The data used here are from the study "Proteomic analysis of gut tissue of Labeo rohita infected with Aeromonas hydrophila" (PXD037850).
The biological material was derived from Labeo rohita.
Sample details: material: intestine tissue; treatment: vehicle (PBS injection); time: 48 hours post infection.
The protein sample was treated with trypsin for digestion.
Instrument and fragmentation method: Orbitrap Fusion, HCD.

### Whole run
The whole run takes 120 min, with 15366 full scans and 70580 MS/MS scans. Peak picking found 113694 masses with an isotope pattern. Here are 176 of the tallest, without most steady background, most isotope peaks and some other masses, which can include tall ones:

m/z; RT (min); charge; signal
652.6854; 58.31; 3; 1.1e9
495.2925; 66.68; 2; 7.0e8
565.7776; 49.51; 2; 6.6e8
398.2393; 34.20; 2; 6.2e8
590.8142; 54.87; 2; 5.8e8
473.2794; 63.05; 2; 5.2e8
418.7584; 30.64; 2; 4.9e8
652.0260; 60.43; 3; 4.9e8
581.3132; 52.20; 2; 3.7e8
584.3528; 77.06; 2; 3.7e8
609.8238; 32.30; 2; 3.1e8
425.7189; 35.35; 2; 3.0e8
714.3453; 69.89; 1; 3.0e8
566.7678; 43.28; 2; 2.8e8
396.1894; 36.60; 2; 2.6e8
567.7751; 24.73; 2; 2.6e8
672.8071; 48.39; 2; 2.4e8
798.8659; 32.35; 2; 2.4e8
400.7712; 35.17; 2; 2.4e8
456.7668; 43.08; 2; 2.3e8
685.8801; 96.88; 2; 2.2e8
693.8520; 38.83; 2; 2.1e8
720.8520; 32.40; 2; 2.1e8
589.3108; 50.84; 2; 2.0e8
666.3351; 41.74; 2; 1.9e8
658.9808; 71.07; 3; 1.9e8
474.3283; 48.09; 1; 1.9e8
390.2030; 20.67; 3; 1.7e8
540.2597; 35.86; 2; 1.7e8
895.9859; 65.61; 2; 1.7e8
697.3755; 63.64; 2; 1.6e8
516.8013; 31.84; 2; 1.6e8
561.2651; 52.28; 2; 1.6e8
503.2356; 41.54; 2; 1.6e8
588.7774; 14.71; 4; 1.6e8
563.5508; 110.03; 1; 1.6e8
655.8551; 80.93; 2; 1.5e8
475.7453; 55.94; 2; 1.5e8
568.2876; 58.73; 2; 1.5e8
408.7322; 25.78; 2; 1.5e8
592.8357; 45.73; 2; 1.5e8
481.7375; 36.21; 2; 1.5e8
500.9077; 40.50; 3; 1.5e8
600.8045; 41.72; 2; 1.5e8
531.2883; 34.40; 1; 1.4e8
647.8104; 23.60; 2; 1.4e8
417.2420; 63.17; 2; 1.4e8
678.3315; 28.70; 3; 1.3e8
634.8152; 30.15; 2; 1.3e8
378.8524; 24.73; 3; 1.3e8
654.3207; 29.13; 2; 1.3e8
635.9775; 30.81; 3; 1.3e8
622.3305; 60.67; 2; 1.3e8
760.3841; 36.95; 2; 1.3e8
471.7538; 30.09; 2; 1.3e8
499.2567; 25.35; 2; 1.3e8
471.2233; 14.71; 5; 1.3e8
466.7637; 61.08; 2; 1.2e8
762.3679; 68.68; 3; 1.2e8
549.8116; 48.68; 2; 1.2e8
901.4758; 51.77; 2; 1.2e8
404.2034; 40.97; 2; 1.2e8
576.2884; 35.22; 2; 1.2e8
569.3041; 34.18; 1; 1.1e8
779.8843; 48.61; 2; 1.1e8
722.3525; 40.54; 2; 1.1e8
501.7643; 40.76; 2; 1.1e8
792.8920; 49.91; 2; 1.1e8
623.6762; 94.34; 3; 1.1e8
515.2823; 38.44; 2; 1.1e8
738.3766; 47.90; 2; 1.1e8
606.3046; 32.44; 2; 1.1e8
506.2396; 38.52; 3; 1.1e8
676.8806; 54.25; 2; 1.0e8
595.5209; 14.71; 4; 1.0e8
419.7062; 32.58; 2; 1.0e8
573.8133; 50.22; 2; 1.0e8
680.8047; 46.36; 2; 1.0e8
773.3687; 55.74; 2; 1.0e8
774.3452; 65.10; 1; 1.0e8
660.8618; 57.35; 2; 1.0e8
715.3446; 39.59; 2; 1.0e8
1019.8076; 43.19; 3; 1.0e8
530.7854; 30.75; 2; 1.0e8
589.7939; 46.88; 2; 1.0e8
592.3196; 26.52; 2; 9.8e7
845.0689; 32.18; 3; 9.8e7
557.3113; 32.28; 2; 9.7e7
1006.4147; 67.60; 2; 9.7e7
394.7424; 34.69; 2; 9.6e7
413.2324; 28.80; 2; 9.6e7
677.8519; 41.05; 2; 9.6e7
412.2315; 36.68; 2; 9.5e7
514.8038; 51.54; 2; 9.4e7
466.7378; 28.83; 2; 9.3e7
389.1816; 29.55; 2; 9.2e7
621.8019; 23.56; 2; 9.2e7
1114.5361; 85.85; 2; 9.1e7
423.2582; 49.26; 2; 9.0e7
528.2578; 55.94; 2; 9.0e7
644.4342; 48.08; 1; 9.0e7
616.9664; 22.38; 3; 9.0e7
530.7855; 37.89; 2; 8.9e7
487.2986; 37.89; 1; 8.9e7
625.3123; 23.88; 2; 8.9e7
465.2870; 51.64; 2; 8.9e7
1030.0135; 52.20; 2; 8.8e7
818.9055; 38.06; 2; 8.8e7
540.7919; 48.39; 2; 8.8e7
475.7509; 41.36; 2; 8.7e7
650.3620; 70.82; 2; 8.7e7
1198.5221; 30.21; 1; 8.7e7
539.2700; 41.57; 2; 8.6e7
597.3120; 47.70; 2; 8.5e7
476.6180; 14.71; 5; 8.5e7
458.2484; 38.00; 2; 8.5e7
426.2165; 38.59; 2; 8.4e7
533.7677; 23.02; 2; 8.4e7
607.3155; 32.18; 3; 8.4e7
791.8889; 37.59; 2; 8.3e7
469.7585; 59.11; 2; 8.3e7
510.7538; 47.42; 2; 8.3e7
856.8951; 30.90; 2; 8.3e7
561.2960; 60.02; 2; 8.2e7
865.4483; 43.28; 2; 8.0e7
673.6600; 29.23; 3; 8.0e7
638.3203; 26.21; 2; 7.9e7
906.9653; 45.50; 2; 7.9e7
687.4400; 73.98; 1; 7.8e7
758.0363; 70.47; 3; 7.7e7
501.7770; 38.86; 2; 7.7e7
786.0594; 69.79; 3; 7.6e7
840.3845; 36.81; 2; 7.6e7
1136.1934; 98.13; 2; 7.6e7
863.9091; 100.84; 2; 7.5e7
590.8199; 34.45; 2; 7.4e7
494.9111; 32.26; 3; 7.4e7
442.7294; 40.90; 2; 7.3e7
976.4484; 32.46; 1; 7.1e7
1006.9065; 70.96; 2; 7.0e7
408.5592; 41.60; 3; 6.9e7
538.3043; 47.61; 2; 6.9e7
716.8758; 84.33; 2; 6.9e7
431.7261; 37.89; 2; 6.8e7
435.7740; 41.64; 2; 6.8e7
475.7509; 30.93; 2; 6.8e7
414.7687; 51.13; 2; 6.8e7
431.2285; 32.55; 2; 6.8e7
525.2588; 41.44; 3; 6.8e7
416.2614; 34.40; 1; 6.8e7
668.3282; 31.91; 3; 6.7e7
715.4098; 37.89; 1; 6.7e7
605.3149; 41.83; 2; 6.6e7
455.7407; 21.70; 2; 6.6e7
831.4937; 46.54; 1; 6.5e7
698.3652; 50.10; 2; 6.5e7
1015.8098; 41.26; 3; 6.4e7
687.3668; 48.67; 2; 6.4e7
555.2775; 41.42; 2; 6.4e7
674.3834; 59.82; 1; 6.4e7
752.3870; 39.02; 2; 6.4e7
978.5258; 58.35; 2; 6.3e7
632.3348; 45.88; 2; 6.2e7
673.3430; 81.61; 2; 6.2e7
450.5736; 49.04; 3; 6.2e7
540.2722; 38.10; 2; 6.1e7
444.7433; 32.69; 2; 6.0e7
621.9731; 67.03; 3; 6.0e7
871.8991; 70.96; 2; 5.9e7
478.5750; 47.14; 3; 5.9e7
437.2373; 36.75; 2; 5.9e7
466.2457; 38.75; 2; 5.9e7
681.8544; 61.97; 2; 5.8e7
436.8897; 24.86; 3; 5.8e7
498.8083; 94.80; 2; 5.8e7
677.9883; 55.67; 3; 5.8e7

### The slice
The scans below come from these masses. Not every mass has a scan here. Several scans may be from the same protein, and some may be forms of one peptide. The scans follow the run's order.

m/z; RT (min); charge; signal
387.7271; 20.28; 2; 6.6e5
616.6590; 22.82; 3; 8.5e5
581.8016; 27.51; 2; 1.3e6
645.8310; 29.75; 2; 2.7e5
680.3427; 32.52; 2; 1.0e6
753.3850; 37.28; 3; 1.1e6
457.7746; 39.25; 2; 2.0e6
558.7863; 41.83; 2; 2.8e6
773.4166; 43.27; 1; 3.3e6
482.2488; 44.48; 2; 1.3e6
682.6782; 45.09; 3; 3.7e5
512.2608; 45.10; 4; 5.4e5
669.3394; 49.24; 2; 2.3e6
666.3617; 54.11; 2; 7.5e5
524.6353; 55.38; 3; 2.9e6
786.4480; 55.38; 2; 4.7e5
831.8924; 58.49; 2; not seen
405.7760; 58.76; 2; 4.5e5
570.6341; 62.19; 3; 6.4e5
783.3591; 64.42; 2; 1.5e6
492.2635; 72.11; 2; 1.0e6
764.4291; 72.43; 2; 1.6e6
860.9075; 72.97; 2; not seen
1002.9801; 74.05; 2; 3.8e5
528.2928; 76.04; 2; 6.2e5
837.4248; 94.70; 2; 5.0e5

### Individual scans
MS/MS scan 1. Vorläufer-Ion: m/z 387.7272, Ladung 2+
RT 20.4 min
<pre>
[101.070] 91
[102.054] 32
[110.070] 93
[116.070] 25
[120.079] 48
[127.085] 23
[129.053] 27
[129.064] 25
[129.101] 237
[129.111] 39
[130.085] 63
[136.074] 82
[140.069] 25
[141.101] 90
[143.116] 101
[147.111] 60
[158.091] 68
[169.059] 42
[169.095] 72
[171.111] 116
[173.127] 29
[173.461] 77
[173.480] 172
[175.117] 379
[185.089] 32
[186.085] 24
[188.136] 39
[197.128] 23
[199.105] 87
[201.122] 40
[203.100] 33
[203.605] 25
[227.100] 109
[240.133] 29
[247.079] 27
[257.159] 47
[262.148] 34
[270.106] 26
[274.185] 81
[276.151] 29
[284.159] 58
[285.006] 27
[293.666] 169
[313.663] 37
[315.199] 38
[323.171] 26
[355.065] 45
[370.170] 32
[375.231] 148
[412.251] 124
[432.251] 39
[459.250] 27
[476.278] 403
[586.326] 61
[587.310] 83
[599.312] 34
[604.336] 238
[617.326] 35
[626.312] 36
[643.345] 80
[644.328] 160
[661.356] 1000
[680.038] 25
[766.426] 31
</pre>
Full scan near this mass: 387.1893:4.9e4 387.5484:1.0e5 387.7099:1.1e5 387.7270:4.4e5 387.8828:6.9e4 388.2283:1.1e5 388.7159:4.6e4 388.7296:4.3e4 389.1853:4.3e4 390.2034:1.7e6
Fragment assignments: 101.070 immonium Q, 129.111 immonium R, 143.116 a2, 158.091 y1-NH3, 171.111 b2, 173.127 internal TV-CO, 175.117 y1, 185.089 internal TT-H2O, 186.085 internal GQ, 201.122 internal TV, 203.100 internal TT, 257.159 y2-NH3, 274.185 y2, 293.666 y5-H2O^2+, 375.231 y3, 459.250 y4-NH3, 476.278 y4, 586.326 y5-H2O, 587.310 y5-NH3, 604.336 y5, 643.345 y6-H2O, 644.328 y6-NH3, 661.356 y6
ID: LGQTTVR
Match confidence: confident, 99%

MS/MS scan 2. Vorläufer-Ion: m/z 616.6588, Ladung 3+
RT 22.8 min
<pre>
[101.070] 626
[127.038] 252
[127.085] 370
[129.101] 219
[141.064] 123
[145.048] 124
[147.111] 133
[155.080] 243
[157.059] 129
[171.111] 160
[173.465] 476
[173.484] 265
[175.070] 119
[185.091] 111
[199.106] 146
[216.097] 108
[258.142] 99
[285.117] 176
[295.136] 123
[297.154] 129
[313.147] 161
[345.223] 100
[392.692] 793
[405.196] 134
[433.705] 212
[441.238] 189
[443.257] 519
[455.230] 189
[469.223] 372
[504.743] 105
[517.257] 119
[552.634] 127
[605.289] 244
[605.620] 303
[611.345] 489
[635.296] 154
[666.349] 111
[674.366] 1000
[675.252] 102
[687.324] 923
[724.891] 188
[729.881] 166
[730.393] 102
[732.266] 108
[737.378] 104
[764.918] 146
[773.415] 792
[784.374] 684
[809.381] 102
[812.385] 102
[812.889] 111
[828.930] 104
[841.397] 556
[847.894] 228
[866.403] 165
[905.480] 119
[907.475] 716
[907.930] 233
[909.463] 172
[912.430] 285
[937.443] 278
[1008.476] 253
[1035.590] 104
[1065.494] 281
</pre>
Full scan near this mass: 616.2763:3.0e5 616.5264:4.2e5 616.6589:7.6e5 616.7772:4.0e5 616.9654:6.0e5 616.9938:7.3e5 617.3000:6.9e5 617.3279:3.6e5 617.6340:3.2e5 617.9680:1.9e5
Fragment assignments: 101.070 immonium Q, 129.101 y1-H2O, 147.111 y1, 157.059 b2-H2O, 175.070 b2, 258.142 y2-NH3, 285.117 b3-H2O, 295.136 internal SQP-H2O, 297.154 internal PAQ, 313.147 internal SQP, 441.238 internal PSQK, 443.257 y4, 611.345 y6, 674.366 y13^2+, 724.891 y14^2+, 773.415 y15^2+, 828.930 y16-NH3^2+, 1035.590 y10
ID: SSQPTPSQKPAQPAPAQK
Match confidence: probable, 90%

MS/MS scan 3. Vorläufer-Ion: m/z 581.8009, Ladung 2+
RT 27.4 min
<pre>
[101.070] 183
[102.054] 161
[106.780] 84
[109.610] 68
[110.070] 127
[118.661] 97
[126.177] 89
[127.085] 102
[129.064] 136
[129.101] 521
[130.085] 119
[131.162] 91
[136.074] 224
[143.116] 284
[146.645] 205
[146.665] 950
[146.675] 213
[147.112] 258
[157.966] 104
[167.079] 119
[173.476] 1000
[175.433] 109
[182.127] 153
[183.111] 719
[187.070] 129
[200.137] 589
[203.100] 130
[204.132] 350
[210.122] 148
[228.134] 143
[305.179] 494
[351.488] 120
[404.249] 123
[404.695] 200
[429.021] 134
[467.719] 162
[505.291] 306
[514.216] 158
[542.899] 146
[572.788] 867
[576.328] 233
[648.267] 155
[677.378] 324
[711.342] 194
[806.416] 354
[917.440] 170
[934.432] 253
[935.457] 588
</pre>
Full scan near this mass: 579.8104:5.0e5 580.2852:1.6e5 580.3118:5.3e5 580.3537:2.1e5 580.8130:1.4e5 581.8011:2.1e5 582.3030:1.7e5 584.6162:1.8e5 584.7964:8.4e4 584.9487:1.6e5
Fragment assignments: 101.070 a1, 102.054 immonium E, 129.101 y1-H2O, 130.085 y1-NH3, 147.112 y1, 200.137 a2, 204.132 y2, 210.122 b2-H2O, 228.134 b2, 305.179 y3, 404.249 y4, 505.291 y5, 572.788 precursor-H2O^2+, 576.328 y6, 677.378 y7, 806.416 y8, 917.440 y9-H2O, 935.457 y9
ID: QVEETATVTGK
Match confidence: confident, 99%

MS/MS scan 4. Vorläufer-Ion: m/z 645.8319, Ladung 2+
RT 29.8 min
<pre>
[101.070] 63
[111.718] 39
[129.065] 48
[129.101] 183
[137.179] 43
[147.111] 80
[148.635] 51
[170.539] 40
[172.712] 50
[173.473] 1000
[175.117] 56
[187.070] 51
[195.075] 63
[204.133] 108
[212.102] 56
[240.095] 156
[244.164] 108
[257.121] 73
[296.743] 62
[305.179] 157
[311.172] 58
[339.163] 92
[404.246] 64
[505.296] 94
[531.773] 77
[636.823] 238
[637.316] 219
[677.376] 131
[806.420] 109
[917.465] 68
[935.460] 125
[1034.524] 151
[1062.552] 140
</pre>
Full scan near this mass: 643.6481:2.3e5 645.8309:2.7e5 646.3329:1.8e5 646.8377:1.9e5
Compared with scan 3, the neutral mass is about 128.06 Da heavier. Shared peaks include that scan's y1, y2, y3, y4, y5, y7, y8 and y9.
Fragment assignments: 101.070 a1, 129.101 y1-H2O, 147.111 y1, 204.133 y2, 240.095 b2-NH3, 257.121 b2, 305.179 y3, 339.163 b3-NH3, 404.246 y4, 505.296 y5, 636.823 precursor-H2O^2+, 637.316 precursor-NH3^2+, 677.376 y7, 806.420 y8, 935.460 y9, 1034.524 y10
ID: QQVEETATVTGK
Match confidence: confident, 99%

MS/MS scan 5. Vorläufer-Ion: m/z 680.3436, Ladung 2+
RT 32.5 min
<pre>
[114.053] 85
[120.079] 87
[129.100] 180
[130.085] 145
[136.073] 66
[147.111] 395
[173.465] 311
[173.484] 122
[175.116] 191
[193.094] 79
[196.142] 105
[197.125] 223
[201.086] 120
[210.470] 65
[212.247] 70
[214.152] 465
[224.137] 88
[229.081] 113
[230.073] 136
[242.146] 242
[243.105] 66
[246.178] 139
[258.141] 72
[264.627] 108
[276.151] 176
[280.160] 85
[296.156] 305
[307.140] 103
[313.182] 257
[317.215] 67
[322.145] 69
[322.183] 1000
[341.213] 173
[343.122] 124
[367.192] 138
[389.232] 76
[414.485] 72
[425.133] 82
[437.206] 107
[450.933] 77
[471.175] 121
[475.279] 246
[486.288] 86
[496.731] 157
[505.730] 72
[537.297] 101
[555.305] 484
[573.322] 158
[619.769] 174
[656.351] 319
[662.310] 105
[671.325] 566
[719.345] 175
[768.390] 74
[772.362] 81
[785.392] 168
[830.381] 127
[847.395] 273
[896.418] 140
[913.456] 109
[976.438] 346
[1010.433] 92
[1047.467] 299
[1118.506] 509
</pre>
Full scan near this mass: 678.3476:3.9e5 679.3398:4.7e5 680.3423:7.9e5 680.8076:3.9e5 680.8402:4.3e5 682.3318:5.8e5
Fragment assignments: 129.100 y1-H2O, 130.085 y1-NH3, 147.111 y1, 214.152 a2, 224.137 b2-H2O, 242.146 b2, 246.178 y2, 296.156 b3-NH3, 313.182 b3, 317.215 y3, 367.192 b4-NH3, 475.279 y5, 671.325 precursor-H2O^2+, 719.345 y7, 830.381 y8-NH3, 847.395 y8, 976.438 y9, 1047.467 y10, 1118.506 y11
ID: QLAAEQEDSAAVK
Match confidence: confident, 99%

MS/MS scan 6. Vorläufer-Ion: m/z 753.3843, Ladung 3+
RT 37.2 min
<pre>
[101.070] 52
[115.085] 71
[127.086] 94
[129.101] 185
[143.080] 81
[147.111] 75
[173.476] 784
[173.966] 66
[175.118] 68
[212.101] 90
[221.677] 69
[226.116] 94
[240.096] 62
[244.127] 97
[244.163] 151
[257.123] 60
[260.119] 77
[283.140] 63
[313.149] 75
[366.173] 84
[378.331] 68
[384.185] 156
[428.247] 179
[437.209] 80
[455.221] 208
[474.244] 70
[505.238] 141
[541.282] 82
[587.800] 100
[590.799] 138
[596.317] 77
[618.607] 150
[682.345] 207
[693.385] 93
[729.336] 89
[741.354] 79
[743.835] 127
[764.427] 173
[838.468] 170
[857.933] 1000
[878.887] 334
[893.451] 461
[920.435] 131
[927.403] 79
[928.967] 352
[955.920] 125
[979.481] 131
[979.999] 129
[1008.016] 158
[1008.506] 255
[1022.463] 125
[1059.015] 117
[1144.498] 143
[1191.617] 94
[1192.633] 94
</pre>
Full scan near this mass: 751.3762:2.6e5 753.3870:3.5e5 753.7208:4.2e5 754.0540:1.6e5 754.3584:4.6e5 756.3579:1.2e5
Fragment assignments: 115.085 a2, 129.101 y1-H2O, 143.080 b2, 147.111 y1, 226.116 b3-H2O, 244.127 b3, 244.163 y2, 283.140 b4-H2O, 384.185 b5-H2O, 428.247 y4, 455.221 b6-H2O, 693.385 y7, 764.427 y8, 857.933 y17^2+, 893.451 y18^2+, 928.967 y19^2+, 979.481 y20^2+, 1008.016 y21^2+
ID: AATGTAAPASRPTPEDAPPAPSPK
Match confidence: probable, 90%

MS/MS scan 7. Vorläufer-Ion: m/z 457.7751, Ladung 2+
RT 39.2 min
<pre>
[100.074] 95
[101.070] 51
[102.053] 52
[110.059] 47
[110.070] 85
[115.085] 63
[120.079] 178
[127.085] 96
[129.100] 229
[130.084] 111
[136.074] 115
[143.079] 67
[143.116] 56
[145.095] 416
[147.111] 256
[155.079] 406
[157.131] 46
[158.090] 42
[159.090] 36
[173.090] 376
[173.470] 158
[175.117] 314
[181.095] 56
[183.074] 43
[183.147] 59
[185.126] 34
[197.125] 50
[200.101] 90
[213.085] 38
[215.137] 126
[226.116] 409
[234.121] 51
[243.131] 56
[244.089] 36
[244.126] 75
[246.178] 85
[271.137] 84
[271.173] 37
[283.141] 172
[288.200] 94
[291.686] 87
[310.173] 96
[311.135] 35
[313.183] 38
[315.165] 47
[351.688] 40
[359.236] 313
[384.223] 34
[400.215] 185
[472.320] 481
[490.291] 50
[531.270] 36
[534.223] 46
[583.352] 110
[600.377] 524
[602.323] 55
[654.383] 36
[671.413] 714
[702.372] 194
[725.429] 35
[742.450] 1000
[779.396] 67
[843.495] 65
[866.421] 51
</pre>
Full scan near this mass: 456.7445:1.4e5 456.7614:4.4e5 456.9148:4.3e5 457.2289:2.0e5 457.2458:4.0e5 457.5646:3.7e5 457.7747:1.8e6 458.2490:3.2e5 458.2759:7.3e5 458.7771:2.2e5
Fragment assignments: 101.070 immonium Q, 115.085 internal AA-CO, 143.079 internal AA, 145.095 a2, 155.079 b2-H2O, 157.131 internal LA-CO, 158.090 y1-NH3, 173.090 b2, 175.117 y1, 185.126 internal LA, 200.101 internal AQ, 226.116 b3-H2O, 244.126 b3, 271.137 internal AAQ, 271.173 y2-NH3, 288.200 y2, 313.183 internal AQL, 315.165 b4, 359.236 y3, 384.223 internal AAQL, 472.320 y4, 583.352 y5-NH3, 600.377 y5, 654.383 y6-NH3, 671.413 y6, 725.429 y7-NH3, 742.450 y7, 843.495 y8
ID: ATAAQLAIR
Match confidence: likely, 70%
Competing matches: ATAAQLALR (unlikely, 30%)

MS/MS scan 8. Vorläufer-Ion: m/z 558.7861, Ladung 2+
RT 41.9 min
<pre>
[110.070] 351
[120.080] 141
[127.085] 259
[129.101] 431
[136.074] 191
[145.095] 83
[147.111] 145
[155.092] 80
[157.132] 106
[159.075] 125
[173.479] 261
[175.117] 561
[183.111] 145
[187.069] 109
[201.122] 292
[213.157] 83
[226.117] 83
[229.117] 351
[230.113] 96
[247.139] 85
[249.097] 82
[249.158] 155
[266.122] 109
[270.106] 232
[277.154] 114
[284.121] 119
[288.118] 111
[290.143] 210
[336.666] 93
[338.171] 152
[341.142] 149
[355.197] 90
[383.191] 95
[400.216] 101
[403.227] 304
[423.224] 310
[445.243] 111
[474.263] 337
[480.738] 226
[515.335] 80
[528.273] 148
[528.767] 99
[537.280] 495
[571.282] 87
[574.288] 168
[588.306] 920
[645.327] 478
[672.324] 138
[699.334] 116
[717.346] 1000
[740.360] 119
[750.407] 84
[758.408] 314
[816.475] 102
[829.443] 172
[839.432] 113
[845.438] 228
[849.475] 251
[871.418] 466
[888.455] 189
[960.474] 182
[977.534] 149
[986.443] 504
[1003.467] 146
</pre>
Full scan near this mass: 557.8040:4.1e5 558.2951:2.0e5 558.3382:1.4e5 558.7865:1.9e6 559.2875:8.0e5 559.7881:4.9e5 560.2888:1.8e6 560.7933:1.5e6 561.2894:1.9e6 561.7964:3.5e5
Fragment assignments: 159.075 a2, 175.117 y1, 187.069 b2, 270.106 b3-H2O, 288.118 b3, 341.142 b4-H2O, 445.243 y4, 574.288 y5, 645.327 y6, 672.324 b7, 758.408 y7, 829.443 y8, 871.418 b9
ID: DATALAEAQAR
Match confidence: confident, 99%

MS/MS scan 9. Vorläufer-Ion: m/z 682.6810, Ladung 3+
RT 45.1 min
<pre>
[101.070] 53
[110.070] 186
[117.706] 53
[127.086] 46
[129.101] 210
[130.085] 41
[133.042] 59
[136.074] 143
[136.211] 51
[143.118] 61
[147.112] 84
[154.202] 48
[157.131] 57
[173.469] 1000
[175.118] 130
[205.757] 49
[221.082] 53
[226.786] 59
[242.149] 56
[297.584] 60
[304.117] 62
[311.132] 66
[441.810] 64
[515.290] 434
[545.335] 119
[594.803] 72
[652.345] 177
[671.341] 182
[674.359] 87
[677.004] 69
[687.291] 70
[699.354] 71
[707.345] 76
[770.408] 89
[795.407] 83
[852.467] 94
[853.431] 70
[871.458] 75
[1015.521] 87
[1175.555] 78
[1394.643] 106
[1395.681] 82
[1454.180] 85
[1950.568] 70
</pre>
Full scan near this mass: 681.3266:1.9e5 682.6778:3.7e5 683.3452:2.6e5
Fragment assignments: 110.070 immonium H, 127.086 b2-NH3^2+, 133.042 immonium C(cam), 136.074 immonium Y, 175.118 y1, 515.290 y5, 652.345 y6, 671.341 b6, 677.004 precursor-NH3^3+, 770.408 b7, 852.467 y8, 871.458 b8, 1015.521 y9, 1175.555 y10
ID: RLEGTNVTC[+57.0215]YSLHPGSVR
Match confidence: probable, 90%

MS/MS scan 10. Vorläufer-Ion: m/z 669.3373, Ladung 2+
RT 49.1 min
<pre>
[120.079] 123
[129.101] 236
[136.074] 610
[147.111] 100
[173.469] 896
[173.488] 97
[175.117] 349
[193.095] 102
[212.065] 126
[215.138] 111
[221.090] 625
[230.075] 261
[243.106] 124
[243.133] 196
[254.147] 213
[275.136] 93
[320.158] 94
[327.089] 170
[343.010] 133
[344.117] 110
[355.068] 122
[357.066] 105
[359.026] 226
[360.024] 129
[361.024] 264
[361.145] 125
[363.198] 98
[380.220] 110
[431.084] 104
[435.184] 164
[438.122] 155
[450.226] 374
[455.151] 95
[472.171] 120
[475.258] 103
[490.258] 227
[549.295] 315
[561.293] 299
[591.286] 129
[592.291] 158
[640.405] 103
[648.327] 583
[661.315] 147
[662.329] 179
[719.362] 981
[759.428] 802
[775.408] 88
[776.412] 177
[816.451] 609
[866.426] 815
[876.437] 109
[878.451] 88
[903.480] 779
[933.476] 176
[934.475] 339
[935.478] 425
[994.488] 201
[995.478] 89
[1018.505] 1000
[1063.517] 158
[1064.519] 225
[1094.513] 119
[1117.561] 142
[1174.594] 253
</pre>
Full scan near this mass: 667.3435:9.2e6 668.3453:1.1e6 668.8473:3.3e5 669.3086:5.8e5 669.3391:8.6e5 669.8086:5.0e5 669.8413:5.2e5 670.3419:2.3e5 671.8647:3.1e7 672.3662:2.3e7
Fragment assignments: 136.074 immonium Y, 175.117 y1, 193.095 a2, 221.090 b2, 320.158 b3, 363.198 y3, 380.220 y7^2+, 435.184 b4, 450.226 y4, 549.295 y5, 759.428 y7, 816.451 y8, 903.480 y9, 1018.505 y10, 1117.561 y11, 1174.594 y12
ID: YGVDSGPIVSSTR
Match confidence: confident, 99%
Probably mixed in: DNNQFASASLDR (2+, m/z 669.31): 230.075 b2, 344.117 b3, 472.171 b4, 490.258 y4, 561.293 y5, 648.327 y6, 719.362 y7, 866.426 y8, 994.488 y9

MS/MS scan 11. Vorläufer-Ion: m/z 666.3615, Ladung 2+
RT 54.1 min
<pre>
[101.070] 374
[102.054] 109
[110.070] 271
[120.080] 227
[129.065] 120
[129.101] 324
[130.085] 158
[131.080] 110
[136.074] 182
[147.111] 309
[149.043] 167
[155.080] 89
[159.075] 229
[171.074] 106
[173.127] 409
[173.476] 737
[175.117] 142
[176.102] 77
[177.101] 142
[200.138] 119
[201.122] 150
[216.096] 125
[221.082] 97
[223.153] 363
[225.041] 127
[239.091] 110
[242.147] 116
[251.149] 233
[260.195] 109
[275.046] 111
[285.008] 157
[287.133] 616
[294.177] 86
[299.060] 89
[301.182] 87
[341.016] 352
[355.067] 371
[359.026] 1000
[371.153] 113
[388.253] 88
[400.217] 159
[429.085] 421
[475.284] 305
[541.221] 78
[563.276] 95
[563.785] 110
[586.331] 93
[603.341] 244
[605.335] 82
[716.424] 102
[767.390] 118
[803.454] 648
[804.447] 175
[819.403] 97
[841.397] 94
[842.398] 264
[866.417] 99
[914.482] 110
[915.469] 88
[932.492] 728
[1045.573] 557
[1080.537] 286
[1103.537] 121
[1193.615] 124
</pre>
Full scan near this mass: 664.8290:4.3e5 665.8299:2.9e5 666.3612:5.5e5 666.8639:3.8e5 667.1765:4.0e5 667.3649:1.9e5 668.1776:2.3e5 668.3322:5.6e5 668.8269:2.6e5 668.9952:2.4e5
Fragment assignments: 101.070 immonium Q, 102.054 immonium E, 129.101 y1-H2O, 130.085 y1-NH3, 131.080 a2, 147.111 y1, 159.075 b2, 260.195 y2, 287.133 b3, 388.253 y3, 400.217 b4, 475.284 y4, 603.341 y5, 716.424 y6, 803.454 y7, 914.482 y8-H2O, 915.469 y8-NH3, 932.492 y8, 1045.573 y9
ID: TGQLESLQSQLK
Match confidence: confident, 99%

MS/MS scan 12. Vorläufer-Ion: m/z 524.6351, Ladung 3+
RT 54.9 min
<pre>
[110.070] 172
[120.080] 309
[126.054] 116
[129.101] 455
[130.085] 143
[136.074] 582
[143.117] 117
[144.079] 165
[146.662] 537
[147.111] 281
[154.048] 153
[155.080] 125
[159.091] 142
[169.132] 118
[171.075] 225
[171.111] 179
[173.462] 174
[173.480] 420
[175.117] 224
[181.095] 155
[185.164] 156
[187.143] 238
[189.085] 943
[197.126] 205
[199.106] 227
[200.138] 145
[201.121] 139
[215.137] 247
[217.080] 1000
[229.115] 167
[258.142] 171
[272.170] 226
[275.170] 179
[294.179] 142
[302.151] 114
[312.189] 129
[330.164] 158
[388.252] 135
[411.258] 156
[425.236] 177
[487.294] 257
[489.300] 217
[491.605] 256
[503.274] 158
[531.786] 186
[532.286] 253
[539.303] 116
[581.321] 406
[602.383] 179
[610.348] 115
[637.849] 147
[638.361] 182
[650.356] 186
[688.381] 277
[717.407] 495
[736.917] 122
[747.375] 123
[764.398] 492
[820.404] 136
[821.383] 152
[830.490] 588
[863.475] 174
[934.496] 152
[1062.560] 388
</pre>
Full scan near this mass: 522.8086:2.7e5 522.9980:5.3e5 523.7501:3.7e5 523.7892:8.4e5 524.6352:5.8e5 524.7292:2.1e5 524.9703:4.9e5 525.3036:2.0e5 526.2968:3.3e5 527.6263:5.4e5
Fragment assignments: 136.074 immonium Y, 169.132 a2, 175.117 y1, 197.126 b2, 272.170 y2, 294.179 internal PTL-H2O, 312.189 internal PTL, 411.258 b4, 487.294 y4, 491.605 y14^3+, 503.274 y9^2+, 531.786 y10^2+, 581.321 y11^2+, 637.849 y12^2+, 650.356 y5, 688.381 y13^2+, 736.917 y14^2+, 747.375 y6-NH3, 764.398 y6, 863.475 y7, 934.496 y8, 1062.560 y10
ID: VPTLVGAAVNYSKPR
Match confidence: confident, 99%

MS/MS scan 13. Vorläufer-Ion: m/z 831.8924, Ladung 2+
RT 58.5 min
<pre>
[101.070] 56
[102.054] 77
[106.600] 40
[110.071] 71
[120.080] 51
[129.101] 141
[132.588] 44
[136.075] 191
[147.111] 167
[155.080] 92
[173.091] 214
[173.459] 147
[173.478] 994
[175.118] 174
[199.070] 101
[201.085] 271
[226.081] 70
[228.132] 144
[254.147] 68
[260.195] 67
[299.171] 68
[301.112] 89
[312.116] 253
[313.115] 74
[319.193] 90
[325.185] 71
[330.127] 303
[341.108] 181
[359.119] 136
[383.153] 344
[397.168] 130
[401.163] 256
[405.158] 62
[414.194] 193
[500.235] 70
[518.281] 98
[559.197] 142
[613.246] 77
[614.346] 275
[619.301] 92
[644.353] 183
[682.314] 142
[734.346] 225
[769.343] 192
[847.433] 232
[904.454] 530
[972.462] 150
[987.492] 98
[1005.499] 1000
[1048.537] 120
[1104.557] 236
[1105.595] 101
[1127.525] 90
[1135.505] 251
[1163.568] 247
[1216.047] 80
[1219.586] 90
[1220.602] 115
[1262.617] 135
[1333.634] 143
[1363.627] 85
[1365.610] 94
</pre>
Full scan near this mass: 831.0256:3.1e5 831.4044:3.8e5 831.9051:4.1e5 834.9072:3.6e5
Fragment assignments: 102.054 immonium E, 129.101 y1-H2O, 147.111 y1, 173.091 a2, 201.085 b2, 260.195 y2, 312.116 b3-H2O, 330.127 b3, 341.108 internal END-H2O, 359.119 internal END, 518.281 y4, 559.197 b5, 734.346 y6, 847.433 y7, 904.454 y8, 987.492 y9-H2O, 1005.499 y9, 1104.557 y10, 1219.586 y11, 1333.634 y12
ID: AEENDVTGLTDEELK
Match confidence: confident, 99%

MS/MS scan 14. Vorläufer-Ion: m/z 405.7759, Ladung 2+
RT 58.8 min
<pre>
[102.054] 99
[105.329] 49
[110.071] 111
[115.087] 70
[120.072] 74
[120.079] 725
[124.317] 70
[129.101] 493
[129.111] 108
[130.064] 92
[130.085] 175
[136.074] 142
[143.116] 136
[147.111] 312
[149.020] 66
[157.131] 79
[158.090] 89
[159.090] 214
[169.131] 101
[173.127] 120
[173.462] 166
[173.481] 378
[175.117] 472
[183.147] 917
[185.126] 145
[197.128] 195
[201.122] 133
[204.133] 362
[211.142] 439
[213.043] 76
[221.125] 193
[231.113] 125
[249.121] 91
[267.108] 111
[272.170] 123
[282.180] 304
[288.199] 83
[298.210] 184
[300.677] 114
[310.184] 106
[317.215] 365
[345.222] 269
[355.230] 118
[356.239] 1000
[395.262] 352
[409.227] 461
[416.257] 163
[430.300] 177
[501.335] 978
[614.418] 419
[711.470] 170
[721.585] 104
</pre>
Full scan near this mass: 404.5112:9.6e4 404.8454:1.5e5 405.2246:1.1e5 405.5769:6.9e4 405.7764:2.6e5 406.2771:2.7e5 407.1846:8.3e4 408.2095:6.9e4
Fragment assignments: 129.101 y1-H2O, 130.085 y1-NH3, 147.111 y1, 169.131 a2, 197.128 b2, 204.133 y2, 282.180 internal PIA, 298.210 internal IAL, 317.215 y3, 355.230 internal ALLG, 356.239 y7^2+, 395.262 internal PIAL, 430.300 y4, 501.335 y5, 614.418 y6, 711.470 y7
ID: VPIALLGK
Match confidence: confident, 99%

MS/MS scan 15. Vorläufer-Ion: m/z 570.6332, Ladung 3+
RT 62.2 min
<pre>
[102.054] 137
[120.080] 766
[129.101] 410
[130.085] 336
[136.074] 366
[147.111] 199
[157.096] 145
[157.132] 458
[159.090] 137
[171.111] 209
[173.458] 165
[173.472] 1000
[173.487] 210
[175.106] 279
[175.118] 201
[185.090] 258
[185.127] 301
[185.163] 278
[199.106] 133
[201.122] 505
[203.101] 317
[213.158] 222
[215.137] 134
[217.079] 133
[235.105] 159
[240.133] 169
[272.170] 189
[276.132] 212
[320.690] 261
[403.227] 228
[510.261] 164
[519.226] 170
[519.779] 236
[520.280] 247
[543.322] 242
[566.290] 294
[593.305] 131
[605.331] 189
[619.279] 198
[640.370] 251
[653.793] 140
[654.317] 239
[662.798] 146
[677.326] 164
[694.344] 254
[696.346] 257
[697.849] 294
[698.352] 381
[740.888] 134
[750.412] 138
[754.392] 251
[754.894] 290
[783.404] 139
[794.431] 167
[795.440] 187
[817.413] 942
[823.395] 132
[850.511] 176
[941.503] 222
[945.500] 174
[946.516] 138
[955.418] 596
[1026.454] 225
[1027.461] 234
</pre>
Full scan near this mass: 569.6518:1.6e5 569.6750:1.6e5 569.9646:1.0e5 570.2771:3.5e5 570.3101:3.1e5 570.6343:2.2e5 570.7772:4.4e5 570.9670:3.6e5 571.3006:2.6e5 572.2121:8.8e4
Fragment assignments: 120.080 immonium F, 175.106 a2, 175.118 y1, 185.090 b2-H2O, 203.101 b2, 272.170 y2, 605.331 y5, 697.849 y12^2+, 698.352 y12^2+ iso1, 754.392 y13^2+, 754.894 y13^2+ iso1, 817.413 y7, 945.500 y8
ID: TTLSSFQKPDFSVPR
Match confidence: confident, 99%

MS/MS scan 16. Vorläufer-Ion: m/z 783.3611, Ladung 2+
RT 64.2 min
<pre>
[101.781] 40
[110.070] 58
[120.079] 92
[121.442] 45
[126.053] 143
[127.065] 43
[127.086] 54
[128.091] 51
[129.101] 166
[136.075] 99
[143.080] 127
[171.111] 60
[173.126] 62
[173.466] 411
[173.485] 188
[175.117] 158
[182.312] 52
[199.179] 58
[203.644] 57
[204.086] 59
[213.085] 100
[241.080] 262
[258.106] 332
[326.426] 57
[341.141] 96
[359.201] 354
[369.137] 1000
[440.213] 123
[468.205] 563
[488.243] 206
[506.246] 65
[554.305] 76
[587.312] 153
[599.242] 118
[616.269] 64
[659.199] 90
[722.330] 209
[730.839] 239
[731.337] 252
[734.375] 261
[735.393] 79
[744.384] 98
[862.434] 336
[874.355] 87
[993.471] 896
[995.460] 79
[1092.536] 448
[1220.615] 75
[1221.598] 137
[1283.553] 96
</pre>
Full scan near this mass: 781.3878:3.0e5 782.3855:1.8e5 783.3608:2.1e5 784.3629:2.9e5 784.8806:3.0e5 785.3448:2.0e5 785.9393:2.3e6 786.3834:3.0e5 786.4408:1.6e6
Fragment assignments: no ion series assigned
ID: no peptide assigned

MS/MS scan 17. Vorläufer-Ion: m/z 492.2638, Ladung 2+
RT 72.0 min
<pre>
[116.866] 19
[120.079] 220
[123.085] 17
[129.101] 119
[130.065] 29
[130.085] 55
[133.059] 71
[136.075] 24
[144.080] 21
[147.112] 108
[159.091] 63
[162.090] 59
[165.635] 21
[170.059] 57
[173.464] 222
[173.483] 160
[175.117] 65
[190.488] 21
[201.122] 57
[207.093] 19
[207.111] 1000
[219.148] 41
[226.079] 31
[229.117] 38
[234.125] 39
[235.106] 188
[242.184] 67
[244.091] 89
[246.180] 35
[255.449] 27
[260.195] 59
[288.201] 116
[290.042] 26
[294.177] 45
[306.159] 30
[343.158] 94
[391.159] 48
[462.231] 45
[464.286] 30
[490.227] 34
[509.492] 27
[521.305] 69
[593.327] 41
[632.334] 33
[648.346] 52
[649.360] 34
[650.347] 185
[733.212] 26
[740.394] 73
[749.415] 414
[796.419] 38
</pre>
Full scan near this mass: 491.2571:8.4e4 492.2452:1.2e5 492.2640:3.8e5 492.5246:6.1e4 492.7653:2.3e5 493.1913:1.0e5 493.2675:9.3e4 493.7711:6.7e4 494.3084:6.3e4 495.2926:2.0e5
Fragment assignments: 120.079 immonium F, 129.101 y1-H2O, 130.085 y1-NH3, 147.112 y1, 201.122 internal VE-CO, 207.111 a2, 226.079 internal EN-H2O, 229.117 internal VE, 235.106 b2, 242.184 y2-H2O, 244.091 internal EN, 260.195 y2, 343.158 internal VEN, 391.159 internal ENF, 490.227 internal FVEN, 521.305 y4, 632.334 y5-H2O, 650.347 y5, 749.415 y6
ID: SFVENFLK
Match confidence: confident, 99%

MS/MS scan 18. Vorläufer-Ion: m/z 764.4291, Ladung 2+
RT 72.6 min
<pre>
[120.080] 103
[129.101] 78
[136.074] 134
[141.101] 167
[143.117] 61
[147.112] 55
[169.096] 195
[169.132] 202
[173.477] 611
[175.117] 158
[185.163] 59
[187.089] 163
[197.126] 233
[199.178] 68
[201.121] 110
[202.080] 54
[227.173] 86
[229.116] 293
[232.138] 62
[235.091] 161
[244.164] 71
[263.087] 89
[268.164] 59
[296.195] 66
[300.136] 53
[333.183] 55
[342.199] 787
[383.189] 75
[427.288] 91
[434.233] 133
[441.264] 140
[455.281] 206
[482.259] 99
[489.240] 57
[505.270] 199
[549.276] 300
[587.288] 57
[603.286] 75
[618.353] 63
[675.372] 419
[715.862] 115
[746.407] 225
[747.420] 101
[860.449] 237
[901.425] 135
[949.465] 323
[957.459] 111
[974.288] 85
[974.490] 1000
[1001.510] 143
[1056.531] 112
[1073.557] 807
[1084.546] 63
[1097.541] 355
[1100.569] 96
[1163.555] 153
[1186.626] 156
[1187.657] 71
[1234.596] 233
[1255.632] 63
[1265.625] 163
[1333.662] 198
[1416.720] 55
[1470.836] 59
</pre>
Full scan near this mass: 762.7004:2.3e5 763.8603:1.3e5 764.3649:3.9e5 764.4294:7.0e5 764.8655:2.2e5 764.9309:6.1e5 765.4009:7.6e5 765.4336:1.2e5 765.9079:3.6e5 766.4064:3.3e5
Fragment assignments: 175.117 y1, 199.178 internal LL-CO, 201.121 a2, 227.173 internal LL, 229.116 b2, 232.138 y2, 333.183 y3, 342.199 b3, 427.288 a4, 434.233 y4, 441.264 internal DLLV, 455.281 b4, 505.270 y5, 618.353 y6, 675.372 y7, 746.407 y8, 860.449 y9, 957.459 y10-NH3, 974.490 y10, 1056.531 y11-NH3, 1073.557 y11
ID: LDLLVNNAGLATTGR
Match confidence: confident, 99%
Probably mixed in: VPVADVSVVDLTC[+57.0215]R (2+, m/z 765.40): 197.126 b2, 296.195 b3, 482.259 b5, 549.276 y4, 949.465 y8, 1163.555 y10, 1234.596 y11, 1333.662 y12

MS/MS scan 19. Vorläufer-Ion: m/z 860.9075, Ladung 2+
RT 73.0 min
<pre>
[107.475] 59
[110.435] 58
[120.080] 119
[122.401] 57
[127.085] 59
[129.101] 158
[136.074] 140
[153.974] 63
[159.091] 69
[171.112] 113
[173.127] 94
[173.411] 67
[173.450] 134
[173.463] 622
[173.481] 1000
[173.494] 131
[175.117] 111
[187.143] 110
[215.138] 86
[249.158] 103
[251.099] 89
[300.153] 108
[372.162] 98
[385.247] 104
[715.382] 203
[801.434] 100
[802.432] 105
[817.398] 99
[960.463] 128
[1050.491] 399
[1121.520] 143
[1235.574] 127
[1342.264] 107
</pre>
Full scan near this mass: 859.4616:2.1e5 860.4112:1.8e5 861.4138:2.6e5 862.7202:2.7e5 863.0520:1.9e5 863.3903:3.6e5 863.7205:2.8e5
Fragment assignments: 120.080 immonium F, 159.091 immonium W, 171.112 b2, 175.117 y1, 300.153 b3, 372.162 internal WNA, 1050.491 y8, 1121.520 y9, 1235.574 y10
ID: VAEWNAPC[+57.0215]EFIQTR
Match confidence: probable, 90%

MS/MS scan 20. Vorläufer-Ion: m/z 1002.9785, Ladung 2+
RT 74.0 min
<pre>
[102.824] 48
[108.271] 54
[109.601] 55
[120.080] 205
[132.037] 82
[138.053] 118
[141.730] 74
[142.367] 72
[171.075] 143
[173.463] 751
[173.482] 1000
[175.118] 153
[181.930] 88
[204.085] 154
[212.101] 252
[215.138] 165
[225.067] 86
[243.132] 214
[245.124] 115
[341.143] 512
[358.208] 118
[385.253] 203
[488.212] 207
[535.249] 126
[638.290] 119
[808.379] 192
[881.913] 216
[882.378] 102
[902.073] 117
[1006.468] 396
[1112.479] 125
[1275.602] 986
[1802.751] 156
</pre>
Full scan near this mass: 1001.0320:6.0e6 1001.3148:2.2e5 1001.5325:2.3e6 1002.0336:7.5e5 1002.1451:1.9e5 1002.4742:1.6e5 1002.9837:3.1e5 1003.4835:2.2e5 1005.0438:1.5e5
Fragment assignments: 120.080 immonium F, 175.118 y1, 215.138 a2, 243.132 b2, 341.143 internal PNE, 358.208 internal IFP, 488.212 internal FPNE, 808.379 y7, 881.913 y16^2+, 1006.468 y9, 1275.602 y12
ID: EIFPNEPATPTGIMATC[+57.0215]R
Match confidence: probable, 90%

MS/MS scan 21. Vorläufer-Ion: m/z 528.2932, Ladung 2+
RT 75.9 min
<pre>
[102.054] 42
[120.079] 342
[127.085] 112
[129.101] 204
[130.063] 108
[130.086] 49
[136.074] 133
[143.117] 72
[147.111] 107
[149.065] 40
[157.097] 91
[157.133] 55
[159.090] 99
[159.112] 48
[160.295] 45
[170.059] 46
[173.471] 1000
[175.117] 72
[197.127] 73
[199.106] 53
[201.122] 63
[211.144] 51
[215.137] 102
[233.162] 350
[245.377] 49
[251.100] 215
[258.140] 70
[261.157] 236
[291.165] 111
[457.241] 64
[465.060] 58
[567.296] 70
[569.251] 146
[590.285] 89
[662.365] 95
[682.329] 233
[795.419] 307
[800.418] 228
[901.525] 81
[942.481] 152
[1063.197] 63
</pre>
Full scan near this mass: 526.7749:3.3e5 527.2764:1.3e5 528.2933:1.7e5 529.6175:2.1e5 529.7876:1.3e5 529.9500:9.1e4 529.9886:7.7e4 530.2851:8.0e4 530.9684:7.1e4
Fragment assignments: 120.079 immonium F, 129.101 y1-H2O, 130.086 y1-NH3, 136.074 immonium Y, 147.111 y1, 233.162 a2, 261.157 b2, 291.165 y3, 569.251 y5, 682.329 y6, 795.419 y7, 942.481 y8
ID: IFLLDYSGK
Match confidence: confident, 99%

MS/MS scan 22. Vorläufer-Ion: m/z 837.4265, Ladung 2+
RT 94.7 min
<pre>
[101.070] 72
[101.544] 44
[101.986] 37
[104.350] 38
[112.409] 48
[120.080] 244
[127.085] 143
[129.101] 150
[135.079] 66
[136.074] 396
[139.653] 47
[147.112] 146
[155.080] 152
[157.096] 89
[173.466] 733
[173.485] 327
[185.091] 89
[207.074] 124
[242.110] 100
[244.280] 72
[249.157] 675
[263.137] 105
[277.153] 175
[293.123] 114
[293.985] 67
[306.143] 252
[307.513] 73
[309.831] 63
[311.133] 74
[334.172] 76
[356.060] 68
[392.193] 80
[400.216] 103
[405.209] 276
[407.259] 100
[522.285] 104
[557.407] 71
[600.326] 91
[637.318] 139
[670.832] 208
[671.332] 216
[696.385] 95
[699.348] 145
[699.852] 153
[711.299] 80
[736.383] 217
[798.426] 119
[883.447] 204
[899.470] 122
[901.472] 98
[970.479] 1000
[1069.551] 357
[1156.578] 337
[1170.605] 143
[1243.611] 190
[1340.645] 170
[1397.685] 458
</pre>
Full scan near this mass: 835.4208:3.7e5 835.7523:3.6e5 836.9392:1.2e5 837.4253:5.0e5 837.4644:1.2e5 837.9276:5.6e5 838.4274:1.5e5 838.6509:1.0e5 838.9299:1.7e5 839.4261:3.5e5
Fragment assignments: 120.080 immonium F, 127.085 internal GP-CO, 129.101 y1-H2O, 136.074 immonium Y, 147.112 y1, 155.080 internal GP, 157.096 internal PS-CO, 185.091 internal PS, 242.110 internal GPS, 249.157 a2, 277.153 b2, 334.172 b3, 407.259 y3, 522.285 y4, 637.318 y5, 670.832 y12^2+, 671.332 y12^2+ iso1, 699.348 y13^2+, 699.852 y13^2+ iso1, 736.383 y6, 883.447 y7, 970.479 y8, 1069.551 y9, 1156.578 y10, 1243.611 y11, 1340.645 y12, 1397.685 y13
ID: LYGPSSVSFVDDFLK
Match confidence: confident, 99%

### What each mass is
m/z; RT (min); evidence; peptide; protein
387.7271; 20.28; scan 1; LGQTTVR; ATP synthase subunit g (A0ABQ8MPQ5)
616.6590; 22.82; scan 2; SSQPTPSQKPAQPAPAQK; Ribosome-binding 1-like isoform X1 (A0A498LQ72)
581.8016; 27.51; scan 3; QVEETATVTGK; Lamina-associated polypeptide 2, isoforms beta/delta/epsilon/gamma (A0ABQ8LFC1)
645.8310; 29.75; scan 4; QQVEETATVTGK; Lamina-associated polypeptide 2, isoforms beta/delta/epsilon/gamma (A0ABQ8LFC1)
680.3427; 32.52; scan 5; QLAAEQEDSAAVK; Ribosome-binding 1-like isoform X1 (A0A498LQ72)
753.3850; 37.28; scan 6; AATGTAAPASRPTPEDAPPAPSPK; Ribosome-binding 1-like isoform X1 (A0A498LQ72)
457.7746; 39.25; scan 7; ATAAQLAIR (I or L uncertain); Dehydrogenase reductase SDR family member 13-like protein (A0A498NET8)
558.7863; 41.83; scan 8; DATALAEAQAR; Ribosome-binding 1-like isoform X1 (A0A498LQ72)
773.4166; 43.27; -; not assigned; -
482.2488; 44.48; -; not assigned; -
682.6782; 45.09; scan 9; RLEGTNVTC[+57.0215]YSLHPGSVR; Dehydrogenase reductase SDR family member 13-like protein (A0A498NET8)
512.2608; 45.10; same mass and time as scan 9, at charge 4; RLEGTNVTC[+57.0215]YSLHPGSVR; Dehydrogenase reductase SDR family member 13-like protein (A0A498NET8)
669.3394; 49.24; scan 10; YGVDSGPIVSSTR; Lamina-associated polypeptide 2, isoforms beta/delta/epsilon/gamma (A0ABQ8LFC1)
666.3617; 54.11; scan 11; TGQLESLQSQLK; Ribosome-binding 1-like isoform X1 (A0A498LQ72)
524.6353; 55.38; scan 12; VPTLVGAAVNYSKPR; ATP synthase subunit g (A0ABQ8MPQ5)
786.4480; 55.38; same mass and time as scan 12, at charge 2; VPTLVGAAVNYSKPR; ATP synthase subunit g (A0ABQ8MPQ5)
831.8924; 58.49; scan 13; AEENDVTGLTDEELK; Lamina-associated polypeptide 2, isoforms beta/delta/epsilon/gamma (A0ABQ8LFC1)
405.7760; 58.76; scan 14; VPIALLGK; Cytochrome P450 7B1 (A0ABQ8MY86)
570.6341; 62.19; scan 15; TTLSSFQKPDFSVPR; Ribosome-binding 1-like isoform X1 (A0A498LQ72)
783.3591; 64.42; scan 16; not assigned; -
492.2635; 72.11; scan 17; SFVENFLK; Dehydrogenase reductase SDR family member 13-like protein (A0A498NET8)
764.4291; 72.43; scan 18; LDLLVNNAGLATTGR; a variant or close relative of Dehydrogenase reductase SDR family member 13-like protein (A0A498NET8)
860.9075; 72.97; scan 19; VAEWNAPC[+57.0215]EFIQTR; Cytochrome P450 7B1 (A0ABQ8MY86)
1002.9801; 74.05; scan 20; EIFPNEPATPTGIMATC[+57.0215]R; Lamina-associated polypeptide 2, isoforms beta/delta/epsilon/gamma (A0ABQ8LFC1)
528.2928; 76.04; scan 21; IFLLDYSGK; Ribosome-binding 1-like isoform X1 (A0A498LQ72)
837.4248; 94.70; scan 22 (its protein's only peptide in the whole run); LYGPSSVSFVDDFLK; Serpin H1 (A0A498LY83) (rests on one peptide)

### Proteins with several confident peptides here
- Scans 1 and 12: 2 peptides of ATP synthase subunit g (H4Q32_002943, A0ABQ8MPQ5). These scans cover residues 12-26 and 65-71 of its 103 residues.
- Scans 2, 5, 6, 8, 11, 15 and 21: 7 peptides of Ribosome-binding 1-like isoform X1 (ROHU_030648, A0A498LQ72). These scans cover residues 48-62, 209-217, 515-532, 812-835, 983-995, 1186-1196 and 1208-1219 of its 1648 residues.
- Scans 3, 4, 10, 13 and 20: 5 peptides of Lamina-associated polypeptide 2, isoforms beta/delta/epsilon/gamma (H4Q32_018760, A0ABQ8LFC1). These scans cover residues 91-105, 111-123, 214-225 and 236-253 of its 365 residues.
- Scans 7, 9, 17 and 18: 4 peptides of Dehydrogenase reductase SDR family member 13-like protein (ROHU_018944, A0A498NET8) or of its close relatives.
- Scans 14 and 19: 2 peptides of Cytochrome P450 7B1 (H4Q32_004390, A0ABQ8MY86). These scans cover residues 207-214 and 231-244 of its 494 residues.